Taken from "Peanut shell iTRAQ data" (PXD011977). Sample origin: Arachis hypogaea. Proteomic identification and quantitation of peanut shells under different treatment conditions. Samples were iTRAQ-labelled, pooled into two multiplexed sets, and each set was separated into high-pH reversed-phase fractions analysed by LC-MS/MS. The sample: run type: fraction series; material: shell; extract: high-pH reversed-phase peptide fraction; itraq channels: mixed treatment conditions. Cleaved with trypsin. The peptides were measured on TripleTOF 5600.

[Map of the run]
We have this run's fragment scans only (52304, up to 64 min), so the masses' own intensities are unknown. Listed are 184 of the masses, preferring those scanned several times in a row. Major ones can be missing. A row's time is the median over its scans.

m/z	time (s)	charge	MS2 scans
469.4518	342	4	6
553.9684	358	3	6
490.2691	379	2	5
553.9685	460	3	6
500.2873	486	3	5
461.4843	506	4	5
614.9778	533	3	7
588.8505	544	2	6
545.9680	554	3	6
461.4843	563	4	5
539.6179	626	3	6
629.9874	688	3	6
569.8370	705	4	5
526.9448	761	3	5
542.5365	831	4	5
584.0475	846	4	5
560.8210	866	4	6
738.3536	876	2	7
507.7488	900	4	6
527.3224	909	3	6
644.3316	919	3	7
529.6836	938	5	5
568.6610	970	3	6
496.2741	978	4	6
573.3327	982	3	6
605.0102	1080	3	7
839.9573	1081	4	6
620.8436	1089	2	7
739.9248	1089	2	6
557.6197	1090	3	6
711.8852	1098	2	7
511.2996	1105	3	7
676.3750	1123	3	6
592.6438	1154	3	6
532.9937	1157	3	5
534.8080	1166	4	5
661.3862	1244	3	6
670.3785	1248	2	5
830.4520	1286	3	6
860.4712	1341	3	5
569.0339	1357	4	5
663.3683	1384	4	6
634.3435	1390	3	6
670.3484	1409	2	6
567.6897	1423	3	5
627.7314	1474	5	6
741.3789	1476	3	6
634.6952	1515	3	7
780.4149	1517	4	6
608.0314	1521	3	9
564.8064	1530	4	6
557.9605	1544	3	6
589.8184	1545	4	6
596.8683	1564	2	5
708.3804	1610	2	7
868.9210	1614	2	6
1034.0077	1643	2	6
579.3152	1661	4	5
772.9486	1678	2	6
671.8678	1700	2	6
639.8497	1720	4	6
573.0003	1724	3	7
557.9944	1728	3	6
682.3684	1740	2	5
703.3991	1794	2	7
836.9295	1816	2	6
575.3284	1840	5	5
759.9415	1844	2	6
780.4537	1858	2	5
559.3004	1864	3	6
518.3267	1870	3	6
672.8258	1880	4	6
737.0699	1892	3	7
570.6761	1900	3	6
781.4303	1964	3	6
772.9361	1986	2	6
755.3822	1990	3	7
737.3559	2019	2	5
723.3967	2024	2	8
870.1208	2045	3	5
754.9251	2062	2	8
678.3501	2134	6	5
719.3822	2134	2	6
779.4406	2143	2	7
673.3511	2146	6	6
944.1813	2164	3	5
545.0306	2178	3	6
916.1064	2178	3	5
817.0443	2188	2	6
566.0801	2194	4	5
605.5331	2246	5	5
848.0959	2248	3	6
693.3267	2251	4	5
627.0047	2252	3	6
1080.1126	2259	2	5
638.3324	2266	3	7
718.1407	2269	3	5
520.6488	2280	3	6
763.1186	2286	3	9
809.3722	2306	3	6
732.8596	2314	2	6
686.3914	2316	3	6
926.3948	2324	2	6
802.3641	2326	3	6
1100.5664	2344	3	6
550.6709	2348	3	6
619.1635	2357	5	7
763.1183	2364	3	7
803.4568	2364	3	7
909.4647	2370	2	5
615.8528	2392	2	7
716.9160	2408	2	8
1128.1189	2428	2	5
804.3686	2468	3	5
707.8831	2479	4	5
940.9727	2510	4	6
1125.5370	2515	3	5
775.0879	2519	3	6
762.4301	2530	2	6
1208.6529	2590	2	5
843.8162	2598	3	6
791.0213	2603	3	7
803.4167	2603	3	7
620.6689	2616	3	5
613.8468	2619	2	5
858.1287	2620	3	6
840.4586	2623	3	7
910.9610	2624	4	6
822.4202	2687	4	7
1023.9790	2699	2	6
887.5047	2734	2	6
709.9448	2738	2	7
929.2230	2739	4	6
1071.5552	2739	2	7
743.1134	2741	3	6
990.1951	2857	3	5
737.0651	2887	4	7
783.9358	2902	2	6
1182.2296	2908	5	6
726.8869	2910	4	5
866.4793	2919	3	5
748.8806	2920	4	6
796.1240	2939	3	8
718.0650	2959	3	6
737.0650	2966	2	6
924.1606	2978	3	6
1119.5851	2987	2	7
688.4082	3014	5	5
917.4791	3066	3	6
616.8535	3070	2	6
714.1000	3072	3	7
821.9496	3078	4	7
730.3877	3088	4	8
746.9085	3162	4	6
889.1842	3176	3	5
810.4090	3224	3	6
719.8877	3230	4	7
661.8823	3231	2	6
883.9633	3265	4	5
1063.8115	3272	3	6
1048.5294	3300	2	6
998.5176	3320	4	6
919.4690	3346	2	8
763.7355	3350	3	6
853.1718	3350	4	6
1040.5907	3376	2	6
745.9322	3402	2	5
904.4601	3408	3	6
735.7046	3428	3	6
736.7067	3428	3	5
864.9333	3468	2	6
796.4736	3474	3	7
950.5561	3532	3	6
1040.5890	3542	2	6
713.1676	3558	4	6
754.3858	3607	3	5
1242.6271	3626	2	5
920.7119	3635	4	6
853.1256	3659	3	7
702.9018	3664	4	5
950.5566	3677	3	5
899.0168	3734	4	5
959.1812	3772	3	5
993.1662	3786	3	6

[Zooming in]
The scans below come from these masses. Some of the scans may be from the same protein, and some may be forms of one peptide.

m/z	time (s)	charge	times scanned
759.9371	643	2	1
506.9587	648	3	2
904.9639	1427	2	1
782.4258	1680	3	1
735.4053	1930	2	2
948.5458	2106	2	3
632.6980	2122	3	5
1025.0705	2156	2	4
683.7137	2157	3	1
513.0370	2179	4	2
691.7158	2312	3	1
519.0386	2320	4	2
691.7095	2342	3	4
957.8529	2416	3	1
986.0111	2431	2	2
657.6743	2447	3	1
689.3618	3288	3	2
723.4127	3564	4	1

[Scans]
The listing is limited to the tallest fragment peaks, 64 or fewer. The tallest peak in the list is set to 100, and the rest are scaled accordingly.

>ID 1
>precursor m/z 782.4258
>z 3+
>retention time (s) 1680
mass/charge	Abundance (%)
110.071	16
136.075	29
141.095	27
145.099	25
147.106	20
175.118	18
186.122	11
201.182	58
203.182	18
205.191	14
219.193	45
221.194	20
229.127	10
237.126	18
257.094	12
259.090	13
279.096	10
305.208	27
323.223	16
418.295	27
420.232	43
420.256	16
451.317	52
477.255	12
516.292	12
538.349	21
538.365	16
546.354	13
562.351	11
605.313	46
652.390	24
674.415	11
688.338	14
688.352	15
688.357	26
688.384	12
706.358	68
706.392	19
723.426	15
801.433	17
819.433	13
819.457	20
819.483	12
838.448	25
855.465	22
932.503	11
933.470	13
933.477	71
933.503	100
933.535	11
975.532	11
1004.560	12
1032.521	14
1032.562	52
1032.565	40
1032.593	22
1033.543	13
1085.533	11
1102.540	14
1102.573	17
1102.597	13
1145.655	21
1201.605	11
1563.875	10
What each peak is: y1 451.317 | y2 538.349 | y3 652.390 | y4 723.426 | y5 838.448 | y7 1102.573 | b6 932.503 | y4-NH3 706.392 | y7-NH3 1085.533 | b4-NH3 688.357 | b5-NH3 801.433 | imm Y 136.075
Putative peptide: [iTRAQ8plex]-NGQTLNVLVTYDANSK[iTRAQ8plex] (confidence 85%)

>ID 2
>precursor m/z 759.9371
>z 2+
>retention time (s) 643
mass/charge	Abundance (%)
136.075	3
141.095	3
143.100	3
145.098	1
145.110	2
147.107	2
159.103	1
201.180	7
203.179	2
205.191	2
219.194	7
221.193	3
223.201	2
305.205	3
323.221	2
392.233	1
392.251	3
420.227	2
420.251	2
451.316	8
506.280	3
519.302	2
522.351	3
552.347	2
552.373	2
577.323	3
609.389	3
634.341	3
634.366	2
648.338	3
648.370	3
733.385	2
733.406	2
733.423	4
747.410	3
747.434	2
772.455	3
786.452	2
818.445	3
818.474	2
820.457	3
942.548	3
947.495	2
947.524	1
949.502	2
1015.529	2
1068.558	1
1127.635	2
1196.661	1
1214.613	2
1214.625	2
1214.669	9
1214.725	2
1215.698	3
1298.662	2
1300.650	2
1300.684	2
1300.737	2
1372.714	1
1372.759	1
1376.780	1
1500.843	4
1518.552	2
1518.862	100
What each peak is: y1 451.316 | y2 552.373 | y4 786.452 | y6 942.548 | y8 1127.635 | b1 392.251 | b2 506.280 | b3 577.323 | b4 634.341 | b5 733.423 | b6 820.457 | b8 1068.558 | b7-H2O 949.502 | parent 1518.862
Putative peptide: [iTRAQ8plex]-SNAGVSFTK[iTRAQ8plex] (confidence 90%)

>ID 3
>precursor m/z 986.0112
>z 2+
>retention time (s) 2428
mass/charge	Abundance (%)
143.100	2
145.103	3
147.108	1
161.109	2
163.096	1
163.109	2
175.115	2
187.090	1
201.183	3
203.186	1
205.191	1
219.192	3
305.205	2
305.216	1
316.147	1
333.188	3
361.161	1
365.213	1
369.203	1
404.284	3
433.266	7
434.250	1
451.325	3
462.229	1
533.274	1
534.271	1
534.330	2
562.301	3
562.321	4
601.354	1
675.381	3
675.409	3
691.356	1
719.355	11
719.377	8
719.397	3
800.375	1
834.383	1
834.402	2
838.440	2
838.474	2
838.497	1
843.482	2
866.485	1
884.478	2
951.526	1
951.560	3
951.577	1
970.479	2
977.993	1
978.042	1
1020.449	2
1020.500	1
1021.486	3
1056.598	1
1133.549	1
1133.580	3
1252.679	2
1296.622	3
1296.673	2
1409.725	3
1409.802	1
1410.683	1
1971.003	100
What each peak is: y3 333.188 | y4 462.229 | y5 533.274 | y7 719.377 | y8 834.402 | y9 1020.500 | y10 1133.549 | y11 1296.622 | y12 1409.725 | b1 433.266 | b2 562.321 | b3 675.409 | b4 838.474 | b5 951.560 | b7 1252.679 | a2 534.330 | intact tag 305.216
Putative peptide: [iTRAQ8plex]-QELYLWDSVAESAR (confidence 99%)

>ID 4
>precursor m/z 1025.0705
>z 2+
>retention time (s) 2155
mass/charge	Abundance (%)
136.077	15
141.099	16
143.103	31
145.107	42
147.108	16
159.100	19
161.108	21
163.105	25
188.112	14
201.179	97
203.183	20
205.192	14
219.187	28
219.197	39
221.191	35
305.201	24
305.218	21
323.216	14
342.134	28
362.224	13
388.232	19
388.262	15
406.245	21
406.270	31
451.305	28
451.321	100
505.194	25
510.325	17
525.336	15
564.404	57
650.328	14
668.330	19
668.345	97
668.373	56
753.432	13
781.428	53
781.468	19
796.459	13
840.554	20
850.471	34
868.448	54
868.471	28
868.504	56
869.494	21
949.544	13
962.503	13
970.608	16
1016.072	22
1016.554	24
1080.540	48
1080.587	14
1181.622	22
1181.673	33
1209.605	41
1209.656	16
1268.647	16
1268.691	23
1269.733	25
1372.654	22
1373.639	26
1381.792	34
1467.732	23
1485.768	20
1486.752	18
What each peak is: y1 451.321 | y2 564.404 | y4 840.554 | y7 1181.673 | y8 1268.691 | y9 1381.792 | b3 668.345 | b4 781.428 | b5 868.471 | b7 1080.540 | b8 1209.605 | b9 1372.654 | b10 1485.768 | b5-H2O 850.471 | b10-H2O 1467.732 | a2 525.336 | parent-H2O++ 1016.072 | parent-NH3++ 1016.554 | PDEY internal 505.194 | imm Y 136.077
Putative peptide: [iTRAQ8plex]-TFDLSPDEYILK[iTRAQ8plex] (confidence 99%)

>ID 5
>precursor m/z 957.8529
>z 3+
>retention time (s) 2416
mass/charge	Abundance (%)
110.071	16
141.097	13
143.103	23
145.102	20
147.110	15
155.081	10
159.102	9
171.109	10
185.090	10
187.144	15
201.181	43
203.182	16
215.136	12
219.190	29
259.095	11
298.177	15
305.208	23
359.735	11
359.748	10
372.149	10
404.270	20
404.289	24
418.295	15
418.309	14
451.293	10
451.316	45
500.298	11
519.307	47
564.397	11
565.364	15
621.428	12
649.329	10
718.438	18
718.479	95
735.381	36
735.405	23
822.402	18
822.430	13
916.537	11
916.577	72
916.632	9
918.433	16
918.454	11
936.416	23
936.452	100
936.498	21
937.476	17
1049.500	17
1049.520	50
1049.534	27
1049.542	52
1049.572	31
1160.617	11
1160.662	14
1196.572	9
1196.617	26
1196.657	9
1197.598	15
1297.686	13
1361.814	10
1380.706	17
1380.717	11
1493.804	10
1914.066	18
What each peak is: y1 451.316 | y2 564.397 | y3 621.428 | y4 718.479 | y4++ 359.748 | y6 916.577 | y8 1160.662 | b1 404.289 | b2 519.307 | b4 735.381 | b5 822.402 | b6 936.452 | b7 1049.542 | b8 1196.617 | b6-H2O 918.454 | b10-H2O 1380.706 | b11-H2O 1493.804 | PG internal 155.081
Putative peptide: [iTRAQ8plex]-VDTDSNLFTTITVDEPTPGLK[iTRAQ8plex] (confidence 99%)

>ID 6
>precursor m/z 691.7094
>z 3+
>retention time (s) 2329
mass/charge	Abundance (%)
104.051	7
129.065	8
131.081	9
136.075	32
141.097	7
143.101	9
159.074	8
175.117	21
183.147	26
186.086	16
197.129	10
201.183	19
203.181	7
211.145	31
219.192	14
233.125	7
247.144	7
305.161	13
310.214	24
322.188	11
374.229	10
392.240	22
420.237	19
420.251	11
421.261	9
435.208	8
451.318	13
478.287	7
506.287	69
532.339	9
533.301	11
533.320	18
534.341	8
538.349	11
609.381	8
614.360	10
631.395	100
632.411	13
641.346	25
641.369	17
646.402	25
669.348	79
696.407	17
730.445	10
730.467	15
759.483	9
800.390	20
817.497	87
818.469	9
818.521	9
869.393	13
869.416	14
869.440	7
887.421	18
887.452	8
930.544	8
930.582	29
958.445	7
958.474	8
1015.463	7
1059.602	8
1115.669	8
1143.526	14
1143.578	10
What each peak is: y1 175.117 | y2 322.188 | y3 421.261 | y4 534.341 | y5 631.395 | y6 730.467 | y7 817.497 | y8 930.582 | y10 1115.669 | b1 392.240 | b2 506.287 | b3 669.348 | b4 800.390 | b5 887.421 | b6 958.474 | b7 1015.463 | b8 1143.526 | y2-NH3 305.161 | y5-NH3 614.360 | b5-H2O 869.416 | a2 478.287 | a3 641.346 | AG internal 129.065 | GQ internal 186.086 | VP internal 197.129 | PI internal 211.145 | VF internal 247.144 | VPI internal 310.214 | imm M 104.051 | imm Y 136.075
Putative peptide: [iTRAQ8plex]-SNYMSAGQISVPIVFR (confidence 99%)

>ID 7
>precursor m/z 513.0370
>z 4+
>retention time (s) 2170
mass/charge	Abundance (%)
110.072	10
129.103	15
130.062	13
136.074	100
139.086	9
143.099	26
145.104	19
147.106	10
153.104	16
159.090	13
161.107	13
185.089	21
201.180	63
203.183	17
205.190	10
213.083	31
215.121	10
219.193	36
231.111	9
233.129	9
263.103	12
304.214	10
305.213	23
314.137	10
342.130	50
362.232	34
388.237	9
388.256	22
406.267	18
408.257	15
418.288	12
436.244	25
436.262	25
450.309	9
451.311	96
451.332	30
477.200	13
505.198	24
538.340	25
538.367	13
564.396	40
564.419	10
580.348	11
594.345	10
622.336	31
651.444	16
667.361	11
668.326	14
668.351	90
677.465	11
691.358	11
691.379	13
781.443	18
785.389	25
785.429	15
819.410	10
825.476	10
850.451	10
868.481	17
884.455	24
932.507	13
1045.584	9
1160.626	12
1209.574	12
The same neutral mass as scan 4, at another charge and at about the same time. Recurring here: scan 4's b3, b4, b5, y1 and y2.
What each peak is: y1 451.311 | y2 564.396 | y9++ 691.379 | b1 406.267 | b3 668.351 | b4 781.443 | b5 868.481 | b8 1209.574 | b5-H2O 850.451 | imm Y 136.074 | intact tag 305.213
Putative peptide: [iTRAQ8plex]-TFDLSPDEYILK[iTRAQ8plex] (confidence 99%)

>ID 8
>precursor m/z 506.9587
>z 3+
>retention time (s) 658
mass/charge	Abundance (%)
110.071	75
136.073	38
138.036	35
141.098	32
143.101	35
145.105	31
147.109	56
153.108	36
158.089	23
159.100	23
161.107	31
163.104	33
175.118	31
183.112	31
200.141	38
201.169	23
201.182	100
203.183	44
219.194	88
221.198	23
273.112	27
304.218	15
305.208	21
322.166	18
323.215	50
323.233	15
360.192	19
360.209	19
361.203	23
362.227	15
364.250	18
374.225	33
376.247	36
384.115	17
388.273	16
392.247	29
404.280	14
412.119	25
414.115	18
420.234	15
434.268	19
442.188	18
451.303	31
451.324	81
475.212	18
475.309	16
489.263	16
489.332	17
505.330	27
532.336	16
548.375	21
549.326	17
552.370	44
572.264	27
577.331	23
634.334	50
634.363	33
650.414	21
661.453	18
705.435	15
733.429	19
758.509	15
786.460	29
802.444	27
Same neutral mass as scan 2, at another charge and at about the same time. Shared peaks include scan 2's b1, b3, b4, b5, y1, y2 and y4.
What each peak is: y1 451.324 | y2 552.370 | y4 786.460 | b1 392.247 | b3 577.331 | b4 634.334 | b5 733.429 | y5-H2O++ 434.268 | b2-NH3 489.263 | b6-H2O 802.444 | a1 364.250 | a3 549.326
Putative peptide: [iTRAQ8plex]-SNAGVSFTK[iTRAQ8plex] (confidence 98%)

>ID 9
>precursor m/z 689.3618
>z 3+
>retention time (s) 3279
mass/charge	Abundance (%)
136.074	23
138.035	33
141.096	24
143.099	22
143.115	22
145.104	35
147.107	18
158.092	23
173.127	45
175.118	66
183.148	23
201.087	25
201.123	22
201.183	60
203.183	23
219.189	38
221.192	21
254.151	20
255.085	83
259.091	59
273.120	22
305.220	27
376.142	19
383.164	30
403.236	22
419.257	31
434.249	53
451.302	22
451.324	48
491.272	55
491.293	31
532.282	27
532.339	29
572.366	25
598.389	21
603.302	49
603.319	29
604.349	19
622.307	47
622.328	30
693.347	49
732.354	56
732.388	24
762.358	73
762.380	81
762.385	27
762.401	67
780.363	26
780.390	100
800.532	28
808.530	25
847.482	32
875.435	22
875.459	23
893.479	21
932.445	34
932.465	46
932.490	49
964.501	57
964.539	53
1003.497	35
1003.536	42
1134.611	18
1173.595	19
What each peak is: y1 175.118 | y3 403.236 | y4 532.282 | y5 603.302 | y6 732.354 | y8 932.465 | y9 1003.497 | y11 1173.595 | b1 434.249 | b2 491.272 | b3 622.307 | b4 693.347 | b5 780.390 | b6 893.479 | b7 964.501 | b9 1134.611 | y1-NH3 158.092 | y2-NH3 273.120 | b5-H2O 762.380 | b6-H2O 875.459
Putative peptide: [iTRAQ8plex]-EGMASIAVASLEAELDR (confidence 99%)

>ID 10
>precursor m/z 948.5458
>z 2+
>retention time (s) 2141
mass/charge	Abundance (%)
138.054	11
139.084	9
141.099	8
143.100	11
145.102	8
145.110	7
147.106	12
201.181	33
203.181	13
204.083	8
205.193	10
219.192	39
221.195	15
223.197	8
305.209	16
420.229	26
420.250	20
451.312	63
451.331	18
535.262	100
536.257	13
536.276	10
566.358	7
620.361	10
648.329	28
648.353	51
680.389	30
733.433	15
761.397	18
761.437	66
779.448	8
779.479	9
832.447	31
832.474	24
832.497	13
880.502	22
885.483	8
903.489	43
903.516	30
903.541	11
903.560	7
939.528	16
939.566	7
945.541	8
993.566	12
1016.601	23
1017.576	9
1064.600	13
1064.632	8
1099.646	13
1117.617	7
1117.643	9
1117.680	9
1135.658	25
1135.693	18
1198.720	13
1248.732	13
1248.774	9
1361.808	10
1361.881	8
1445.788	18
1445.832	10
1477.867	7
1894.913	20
What each peak is: y1 451.312 | y3 680.389 | y4 779.448 | y5 880.502 | y7 1064.632 | y8 1135.658 | y9 1248.732 | y10 1361.808 | b2 535.262 | b3 648.353 | b4 761.437 | b5 832.474 | b6 903.516 | b7 1016.601 | b8 1117.643 | b11 1445.788 | b6-H2O 885.483 | b8-H2O 1099.646 | b9-H2O 1198.720 | a3 620.361 | parent-H2O++ 939.528
Putative peptide: [iTRAQ8plex]-DDLIAALTVNDK[iTRAQ8plex] (confidence 99%)

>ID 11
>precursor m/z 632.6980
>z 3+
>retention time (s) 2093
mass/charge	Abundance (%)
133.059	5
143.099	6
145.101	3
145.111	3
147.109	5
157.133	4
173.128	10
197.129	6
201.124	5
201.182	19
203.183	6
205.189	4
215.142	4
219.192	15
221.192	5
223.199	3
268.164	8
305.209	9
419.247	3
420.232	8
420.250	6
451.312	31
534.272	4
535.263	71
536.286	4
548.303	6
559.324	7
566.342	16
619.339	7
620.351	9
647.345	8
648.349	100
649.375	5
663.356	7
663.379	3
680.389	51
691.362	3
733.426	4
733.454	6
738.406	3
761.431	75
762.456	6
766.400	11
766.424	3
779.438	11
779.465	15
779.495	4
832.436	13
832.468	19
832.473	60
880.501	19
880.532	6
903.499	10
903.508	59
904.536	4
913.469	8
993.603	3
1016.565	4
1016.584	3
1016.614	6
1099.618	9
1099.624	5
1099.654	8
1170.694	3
The same neutral mass as scan 10, at another charge. Shared peaks include that scan's b4, b5, b6, b7, y1, y3, y4 and y5.
What each peak is: y1 451.312 | y2 566.342 | y3 680.389 | y4 779.465 | y5 880.501 | y6 993.603 | b1 420.232 | b2 535.263 | b3 648.349 | b4 761.431 | b5 832.473 | b6 903.508 | b7 1016.584 | y3-NH3 663.356 | y8-H2O++ 559.324 | b8-H2O 1099.624 | a3 620.351 | TV-CO internal 173.128 | TV internal 201.124
Putative peptide: [iTRAQ8plex]-DDLIAALTVNDK[iTRAQ8plex] (confidence 99%)

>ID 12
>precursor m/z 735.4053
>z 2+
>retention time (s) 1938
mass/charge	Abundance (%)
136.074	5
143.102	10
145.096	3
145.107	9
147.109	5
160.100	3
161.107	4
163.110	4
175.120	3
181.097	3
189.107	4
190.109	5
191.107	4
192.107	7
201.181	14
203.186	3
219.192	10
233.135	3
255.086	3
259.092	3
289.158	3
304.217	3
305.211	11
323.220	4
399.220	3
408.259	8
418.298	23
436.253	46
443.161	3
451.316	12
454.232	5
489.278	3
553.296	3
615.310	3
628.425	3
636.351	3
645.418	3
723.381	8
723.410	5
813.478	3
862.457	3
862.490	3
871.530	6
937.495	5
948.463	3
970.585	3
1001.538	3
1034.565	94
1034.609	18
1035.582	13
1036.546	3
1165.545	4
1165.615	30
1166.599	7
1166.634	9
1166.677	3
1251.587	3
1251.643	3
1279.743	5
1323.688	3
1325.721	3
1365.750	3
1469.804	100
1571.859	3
What each peak is: y1 175.120 | y3 289.158 | y5 489.278 | y6 636.351 | y7 723.381 | y9 937.495 | y10 1034.565 | b1 436.253 | a1 408.259 | parent 1469.804 | intact tag 305.211
Putative peptide: [iTRAQ8plex]-MPTISFSIGGR (confidence 99%)

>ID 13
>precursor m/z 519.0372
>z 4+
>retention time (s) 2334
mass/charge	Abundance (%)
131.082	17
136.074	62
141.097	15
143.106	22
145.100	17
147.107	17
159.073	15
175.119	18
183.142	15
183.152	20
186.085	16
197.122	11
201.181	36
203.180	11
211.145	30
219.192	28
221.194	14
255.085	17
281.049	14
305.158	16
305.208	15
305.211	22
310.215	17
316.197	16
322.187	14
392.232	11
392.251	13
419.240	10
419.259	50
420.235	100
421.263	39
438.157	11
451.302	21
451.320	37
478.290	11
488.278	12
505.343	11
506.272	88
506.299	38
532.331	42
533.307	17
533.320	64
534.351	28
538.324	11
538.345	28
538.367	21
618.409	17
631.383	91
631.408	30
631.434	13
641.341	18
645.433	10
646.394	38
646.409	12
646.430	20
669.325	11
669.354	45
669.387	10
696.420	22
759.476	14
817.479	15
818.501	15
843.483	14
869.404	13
The same neutral mass as scan 6, in a different charge state and at about the same time. The peaks in common include that scan's b3, y1, y2, y3, y5 and y7.
What each peak is: y1 175.119 | y2 322.187 | y3 421.263 | y5 631.383 | y5++ 316.197 | y7 817.479 | b1 392.251 | b3 669.354 | y2-NH3 305.158 | b2-H2O 488.278 | b5-H2O 869.404 | a2 478.290 | imm Y 136.074 | intact tag 305.211
Putative peptide: [iTRAQ8plex]-SNYMSAGQISVPIVFR (confidence 90%)

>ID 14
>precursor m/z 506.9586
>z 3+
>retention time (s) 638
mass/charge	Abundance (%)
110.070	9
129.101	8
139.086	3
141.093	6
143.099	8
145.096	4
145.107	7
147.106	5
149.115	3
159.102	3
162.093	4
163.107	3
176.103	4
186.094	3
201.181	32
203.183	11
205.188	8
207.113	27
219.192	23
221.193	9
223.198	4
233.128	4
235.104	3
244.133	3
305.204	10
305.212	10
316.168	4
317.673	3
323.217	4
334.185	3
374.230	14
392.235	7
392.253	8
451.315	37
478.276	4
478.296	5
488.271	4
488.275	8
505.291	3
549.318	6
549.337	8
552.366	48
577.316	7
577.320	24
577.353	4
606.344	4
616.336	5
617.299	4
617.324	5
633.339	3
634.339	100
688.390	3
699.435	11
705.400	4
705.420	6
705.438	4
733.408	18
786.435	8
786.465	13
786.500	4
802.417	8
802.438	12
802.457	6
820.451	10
The same precursor as scan 8 and at about the same time. The peaks in common include scan 8's b3, b4, y1, y2 and y4.
What each peak is: y1 451.315 | y2 552.366 | y3 699.435 | y4 786.465 | b3 577.320 | b4 634.339 | b5 733.408 | b6 820.451 | b2-H2O 488.275 | b4-H2O 616.336 | b4-NH3 617.324 | b6-H2O 802.438 | a2 478.296 | a3 549.337 | a4 606.344 | a5 705.420 | intact tag 305.212
Putative peptide: [iTRAQ8plex]-SNAGVSFTK[iTRAQ8plex] (confidence 99%)

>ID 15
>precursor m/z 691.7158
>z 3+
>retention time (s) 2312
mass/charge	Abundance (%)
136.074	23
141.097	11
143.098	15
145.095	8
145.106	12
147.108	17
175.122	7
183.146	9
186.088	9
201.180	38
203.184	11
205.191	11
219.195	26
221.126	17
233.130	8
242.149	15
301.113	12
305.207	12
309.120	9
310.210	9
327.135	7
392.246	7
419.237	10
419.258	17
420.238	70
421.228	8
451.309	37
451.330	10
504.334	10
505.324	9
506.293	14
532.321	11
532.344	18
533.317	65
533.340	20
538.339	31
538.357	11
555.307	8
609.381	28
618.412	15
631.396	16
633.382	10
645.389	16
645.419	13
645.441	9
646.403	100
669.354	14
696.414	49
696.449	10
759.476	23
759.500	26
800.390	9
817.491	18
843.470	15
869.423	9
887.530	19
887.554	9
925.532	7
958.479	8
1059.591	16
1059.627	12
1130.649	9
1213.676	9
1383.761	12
Same neutral mass as scan 13, in a different charge state and at about the same time. The peaks in common include scan 13's b1, b3, y1, y5 and y7.
What each peak is: y1 175.122 | y5 631.396 | y7 817.491 | b1 392.246 | b2 506.293 | b3 669.354 | b4 800.390 | b6 958.479 | b5-H2O 869.423 | imm Y 136.074
Putative peptide: [iTRAQ8plex]-SNYMSAGQISVPIVFR (confidence 90%)

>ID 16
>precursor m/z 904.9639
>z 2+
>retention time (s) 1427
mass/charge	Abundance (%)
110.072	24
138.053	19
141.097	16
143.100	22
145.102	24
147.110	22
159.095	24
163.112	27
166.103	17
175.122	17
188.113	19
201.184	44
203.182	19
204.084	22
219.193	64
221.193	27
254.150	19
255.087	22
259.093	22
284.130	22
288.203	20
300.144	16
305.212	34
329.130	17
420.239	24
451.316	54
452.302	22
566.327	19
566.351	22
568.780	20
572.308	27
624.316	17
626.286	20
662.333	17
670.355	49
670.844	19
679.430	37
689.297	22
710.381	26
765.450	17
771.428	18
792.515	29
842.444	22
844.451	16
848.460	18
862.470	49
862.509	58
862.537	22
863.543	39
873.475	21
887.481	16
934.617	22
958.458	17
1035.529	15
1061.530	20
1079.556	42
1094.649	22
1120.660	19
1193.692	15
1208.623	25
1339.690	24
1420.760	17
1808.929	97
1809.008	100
What each peak is: none made
Putative peptide: no peptide assigned

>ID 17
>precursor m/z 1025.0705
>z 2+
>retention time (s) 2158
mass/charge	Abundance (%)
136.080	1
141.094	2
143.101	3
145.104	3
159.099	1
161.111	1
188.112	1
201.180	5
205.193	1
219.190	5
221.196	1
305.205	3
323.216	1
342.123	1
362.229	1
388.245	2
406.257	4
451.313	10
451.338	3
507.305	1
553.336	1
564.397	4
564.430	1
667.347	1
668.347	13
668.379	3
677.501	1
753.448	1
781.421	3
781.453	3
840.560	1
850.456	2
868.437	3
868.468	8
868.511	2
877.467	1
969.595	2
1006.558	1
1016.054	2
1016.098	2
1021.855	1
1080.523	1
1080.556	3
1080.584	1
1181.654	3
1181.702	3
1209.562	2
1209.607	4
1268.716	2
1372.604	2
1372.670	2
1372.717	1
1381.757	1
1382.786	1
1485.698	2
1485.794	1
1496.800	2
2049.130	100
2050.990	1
Same precursor as scan 4 and at about the same time. Recurring here: that scan's b7, b8, b9, y1, y2, y4, y7 and y8.
What each peak is: y1 451.313 | y2 564.397 | y4 840.560 | y5 969.595 | y7 1181.654 | y8 1268.716 | y10 1496.800 | b1 406.257 | b2 553.336 | b3 668.347 | b4 781.453 | b5 868.468 | b7 1080.556 | b8 1209.607 | b9 1372.670 | b5-H2O 850.456 | a4 753.448 | parent-H2O++ 1016.054 | parent 2049.130
Putative peptide: [iTRAQ8plex]-TFDLSPDEYILK[iTRAQ8plex] (confidence 99%)

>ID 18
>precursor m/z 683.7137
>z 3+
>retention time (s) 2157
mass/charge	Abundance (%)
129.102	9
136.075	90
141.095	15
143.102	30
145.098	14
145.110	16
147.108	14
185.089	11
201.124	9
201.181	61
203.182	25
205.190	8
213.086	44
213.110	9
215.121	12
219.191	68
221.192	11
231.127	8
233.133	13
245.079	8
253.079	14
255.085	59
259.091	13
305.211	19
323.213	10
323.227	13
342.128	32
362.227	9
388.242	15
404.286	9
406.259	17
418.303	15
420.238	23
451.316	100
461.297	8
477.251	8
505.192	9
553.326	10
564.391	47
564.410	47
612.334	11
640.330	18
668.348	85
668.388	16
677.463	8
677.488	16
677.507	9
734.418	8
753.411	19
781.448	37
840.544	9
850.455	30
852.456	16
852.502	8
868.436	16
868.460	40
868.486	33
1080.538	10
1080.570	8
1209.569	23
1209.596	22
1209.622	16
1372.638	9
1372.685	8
The same neutral mass as scan 7, at another charge and at about the same time. Shared peaks include that scan's b1, b3, b4, b8, y1 and y2.
What each peak is: y1 451.316 | y2 564.410 | y3 677.488 | y4 840.544 | b1 406.259 | b2 553.326 | b3 668.348 | b4 781.448 | b5 868.460 | b7 1080.538 | b8 1209.596 | b9 1372.638 | b5-H2O 850.455 | PDE internal 342.128 | PDEY internal 505.192 | imm Y 136.075 | intact tag 305.211
Putative peptide: [iTRAQ8plex]-TFDLSPDEYILK[iTRAQ8plex] (confidence 99%)

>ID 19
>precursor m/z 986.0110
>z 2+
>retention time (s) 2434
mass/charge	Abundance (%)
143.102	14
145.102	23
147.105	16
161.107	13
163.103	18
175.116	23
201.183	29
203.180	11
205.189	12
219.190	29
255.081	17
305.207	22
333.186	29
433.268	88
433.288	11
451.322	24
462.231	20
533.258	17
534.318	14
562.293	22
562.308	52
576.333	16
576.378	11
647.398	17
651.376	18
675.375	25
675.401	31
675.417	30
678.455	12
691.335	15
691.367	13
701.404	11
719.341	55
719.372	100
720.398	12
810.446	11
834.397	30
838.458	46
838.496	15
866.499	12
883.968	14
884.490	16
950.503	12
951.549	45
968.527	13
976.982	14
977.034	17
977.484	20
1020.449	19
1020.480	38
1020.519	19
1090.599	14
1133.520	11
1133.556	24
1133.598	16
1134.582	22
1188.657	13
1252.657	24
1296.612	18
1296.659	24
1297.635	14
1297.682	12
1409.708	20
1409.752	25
The same precursor as scan 3 and at about the same time. Shared peaks include scan 3's y3, y4, y7, y8, y9, y10, y11 and y12.
What each peak is: y1 175.116 | y3 333.186 | y4 462.231 | y5 533.258 | y7 719.372 | y8 834.397 | y9 1020.480 | y10 1133.556 | y11 1296.612 | y12 1409.708 | b1 433.268 | b2 562.308 | b3 675.401 | b4 838.458 | b5 951.549 | b7 1252.657 | a2 534.318 | a3 647.398 | parent-NH3++ 977.484
Putative peptide: [iTRAQ8plex]-QELYLWDSVAESAR (confidence 99%)

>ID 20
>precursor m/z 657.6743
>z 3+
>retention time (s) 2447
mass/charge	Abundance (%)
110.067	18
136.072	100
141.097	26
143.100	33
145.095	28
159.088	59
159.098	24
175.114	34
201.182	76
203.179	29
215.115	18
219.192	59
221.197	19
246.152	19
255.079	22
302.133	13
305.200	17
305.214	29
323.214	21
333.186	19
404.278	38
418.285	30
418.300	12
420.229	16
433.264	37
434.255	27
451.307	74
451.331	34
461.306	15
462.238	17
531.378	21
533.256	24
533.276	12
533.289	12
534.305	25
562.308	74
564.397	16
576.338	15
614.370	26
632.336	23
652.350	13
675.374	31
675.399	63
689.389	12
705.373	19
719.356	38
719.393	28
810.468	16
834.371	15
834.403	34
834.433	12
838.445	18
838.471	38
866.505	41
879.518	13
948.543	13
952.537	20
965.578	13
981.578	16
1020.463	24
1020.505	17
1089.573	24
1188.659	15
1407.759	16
Same neutral mass as scan 19, at another charge and at about the same time. The peaks in common include that scan's b2, b3, b4, y3, y4, y7, y8 and y9.
What each peak is: y2 246.152 | y3 333.186 | y4 462.238 | y5 533.276 | y6 632.336 | y7 719.356 | y8 834.403 | y9 1020.463 | b1 433.264 | b2 562.308 | b3 675.399 | b4 838.471 | a4 810.468 | DSV internal 302.133 | intact tag 305.214
Putative peptide: [iTRAQ8plex]-QELYLWDSVAESAR (confidence 99%)

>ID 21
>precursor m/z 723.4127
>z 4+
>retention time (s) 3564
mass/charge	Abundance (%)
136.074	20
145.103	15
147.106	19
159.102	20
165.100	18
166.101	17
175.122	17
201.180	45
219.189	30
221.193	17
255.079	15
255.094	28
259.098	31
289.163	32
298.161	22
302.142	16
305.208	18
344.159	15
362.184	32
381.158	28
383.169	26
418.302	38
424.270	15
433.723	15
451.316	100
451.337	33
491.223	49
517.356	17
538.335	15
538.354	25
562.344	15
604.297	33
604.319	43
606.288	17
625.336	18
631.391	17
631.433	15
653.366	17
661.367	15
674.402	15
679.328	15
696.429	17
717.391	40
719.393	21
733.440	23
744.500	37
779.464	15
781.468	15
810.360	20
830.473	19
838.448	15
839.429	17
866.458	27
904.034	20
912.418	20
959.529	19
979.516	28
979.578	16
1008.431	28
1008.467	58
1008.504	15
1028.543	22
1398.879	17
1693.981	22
What each peak is: y1 451.316 | y4 779.464 | b1 418.302 | b2 517.356 | b4 744.500 | b13 1693.981 | b14++ 904.034 | y2-NH3 562.344
Putative peptide: [iTRAQ8plex]-LVNILEGIELHTGIFSAAEQK[iTRAQ8plex] (confidence 35%); or [iTRAQ8plex]-LVNILEGLELHTGIFSAAEQK[iTRAQ8plex] (confidence 35%)

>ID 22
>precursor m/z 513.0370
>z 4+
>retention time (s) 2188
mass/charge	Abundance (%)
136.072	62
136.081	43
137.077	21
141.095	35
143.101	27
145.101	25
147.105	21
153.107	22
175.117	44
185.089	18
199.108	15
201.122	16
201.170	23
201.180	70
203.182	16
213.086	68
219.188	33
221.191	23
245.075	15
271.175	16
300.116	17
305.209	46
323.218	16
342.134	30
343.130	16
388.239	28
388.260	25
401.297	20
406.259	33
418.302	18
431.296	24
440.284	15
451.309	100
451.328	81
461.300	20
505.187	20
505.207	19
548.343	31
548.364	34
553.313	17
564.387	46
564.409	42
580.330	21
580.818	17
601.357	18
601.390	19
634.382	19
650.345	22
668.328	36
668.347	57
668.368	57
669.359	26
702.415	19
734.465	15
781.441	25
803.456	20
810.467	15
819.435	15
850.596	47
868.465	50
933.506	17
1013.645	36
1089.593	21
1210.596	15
The same precursor as scan 7 and at about the same time. Shared peaks include that scan's b1, b3, b4, b5, y1 and y2.
What each peak is: y1 451.309 | y2 564.409 | b1 406.259 | b3 668.347 | b4 781.441 | b5 868.465 | b3-H2O 650.345 | intact tag 305.209
Putative peptide: [iTRAQ8plex]-TFDLSPDEYILK[iTRAQ8plex] (confidence 99%)

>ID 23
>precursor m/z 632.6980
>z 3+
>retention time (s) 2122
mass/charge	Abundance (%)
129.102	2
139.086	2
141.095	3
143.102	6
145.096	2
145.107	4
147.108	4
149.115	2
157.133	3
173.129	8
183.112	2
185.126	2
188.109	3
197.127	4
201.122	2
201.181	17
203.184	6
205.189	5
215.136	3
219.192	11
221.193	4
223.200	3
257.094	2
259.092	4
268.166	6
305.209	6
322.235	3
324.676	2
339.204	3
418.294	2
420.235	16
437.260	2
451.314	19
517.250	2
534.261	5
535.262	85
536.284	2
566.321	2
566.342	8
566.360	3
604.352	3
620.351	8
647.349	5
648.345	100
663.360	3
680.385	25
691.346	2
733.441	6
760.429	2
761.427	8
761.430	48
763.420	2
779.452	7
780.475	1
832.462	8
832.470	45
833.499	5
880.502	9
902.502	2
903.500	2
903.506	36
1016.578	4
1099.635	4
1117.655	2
Same precursor as scan 11 and at about the same time. Shared peaks include scan 11's b5, b6, b7, y1, y2, y3, y4 and y5.
What each peak is: y1 451.314 | y2 566.342 | y3 680.385 | y4 779.452 | y5 880.502 | b1 420.235 | b2 535.262 | b3 648.345 | b4 761.430 | b5 832.470 | b6 903.506 | b7 1016.578 | y3-NH3 663.360 | b2-H2O 517.250 | b8-H2O 1099.635 | a3 620.351 | IA-CO internal 157.133 | TV-CO internal 173.129 | TV-H2O internal 183.112 | IA internal 185.126 | LT-H2O internal 197.127 | TV internal 201.122 | LT internal 215.136 | intact tag 305.209
Putative peptide: [iTRAQ8plex]-DDLIAALTVNDK[iTRAQ8plex] (confidence 99%)

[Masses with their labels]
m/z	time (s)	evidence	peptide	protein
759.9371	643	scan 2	[iTRAQ8plex]-SNAGVSFTK[iTRAQ8plex]	Uncharacterized protein (A0A444ZQ84)
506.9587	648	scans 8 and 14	[iTRAQ8plex]-SNAGVSFTK[iTRAQ8plex]	Uncharacterized protein (A0A444ZQ84)
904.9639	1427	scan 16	unknown	-
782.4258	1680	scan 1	[iTRAQ8plex]-NGQTLNVLVTYDANSK[iTRAQ8plex]	Mannose/glucose-binding lectin (B4UWC8)
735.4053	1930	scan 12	[iTRAQ8plex]-MPTISFSIGGR	Aspartic proteinase (A0A445EL42)
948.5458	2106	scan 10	[iTRAQ8plex]-DDLIAALTVNDK[iTRAQ8plex]	Uncharacterized protein (A0A444ZQ84)
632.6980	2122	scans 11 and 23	[iTRAQ8plex]-DDLIAALTVNDK[iTRAQ8plex]	Uncharacterized protein (A0A444ZQ84)
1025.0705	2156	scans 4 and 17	[iTRAQ8plex]-TFDLSPDEYILK[iTRAQ8plex]	Aspartic proteinase (A0A445EL42)
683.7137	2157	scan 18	[iTRAQ8plex]-TFDLSPDEYILK[iTRAQ8plex]	Aspartic proteinase (A0A445EL42)
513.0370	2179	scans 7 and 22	[iTRAQ8plex]-TFDLSPDEYILK[iTRAQ8plex]	Aspartic proteinase (A0A445EL42)
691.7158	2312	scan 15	[iTRAQ8plex]-SNYMSAGQISVPIVFR	Pyruvate dehydrogenase E1 component subunit beta (A0A444ZM49)
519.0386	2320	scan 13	[iTRAQ8plex]-SNYMSAGQISVPIVFR	Pyruvate dehydrogenase E1 component subunit beta (A0A444ZM49)
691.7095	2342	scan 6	[iTRAQ8plex]-SNYMSAGQISVPIVFR	Pyruvate dehydrogenase E1 component subunit beta (A0A444ZM49)
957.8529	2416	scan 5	[iTRAQ8plex]-VDTDSNLFTTITVDEPTPGLK[iTRAQ8plex]	Uncharacterized protein (A0A444ZQ84)
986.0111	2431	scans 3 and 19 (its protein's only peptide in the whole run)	[iTRAQ8plex]-QELYLWDSVAESAR	a variant or close relative of alpha-glucosidase (A0A444ZDZ2) (rests on one peptide)
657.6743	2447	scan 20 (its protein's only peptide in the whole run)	[iTRAQ8plex]-QELYLWDSVAESAR	a variant or close relative of alpha-glucosidase (A0A444ZDZ2) (rests on one peptide)
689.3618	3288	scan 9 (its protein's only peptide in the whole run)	[iTRAQ8plex]-EGMASIAVASLEAELDR	Protein WEAK CHLOROPLAST MOVEMENT UNDER BLUE LIGHT 1 (A0A445BS41) (rests on one peptide)
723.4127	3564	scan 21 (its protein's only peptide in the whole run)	[iTRAQ8plex]-LVNILEGIELHTGIFSAAEQK[iTRAQ8plex] (only a guess)	Fe2OG dioxygenase domain-containing protein (A0A444YVL3), if the peptide is right (rests on one peptide)

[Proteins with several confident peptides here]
- Scans 2, 5, 8, 10, 11, 14 and 23: 3 peptides of Uncharacterized protein (Ahy_A04g017726, A0A444ZQ84). These scans cover residues 71-91 and 158-178 of its 276 residues.
- Scans 4, 7, 12, 17, 18 and 22: 2 peptides of Aspartic proteinase (Ahy_A01g000771, A0A445EL42). These scans cover residues 481-503 of its 556 residues.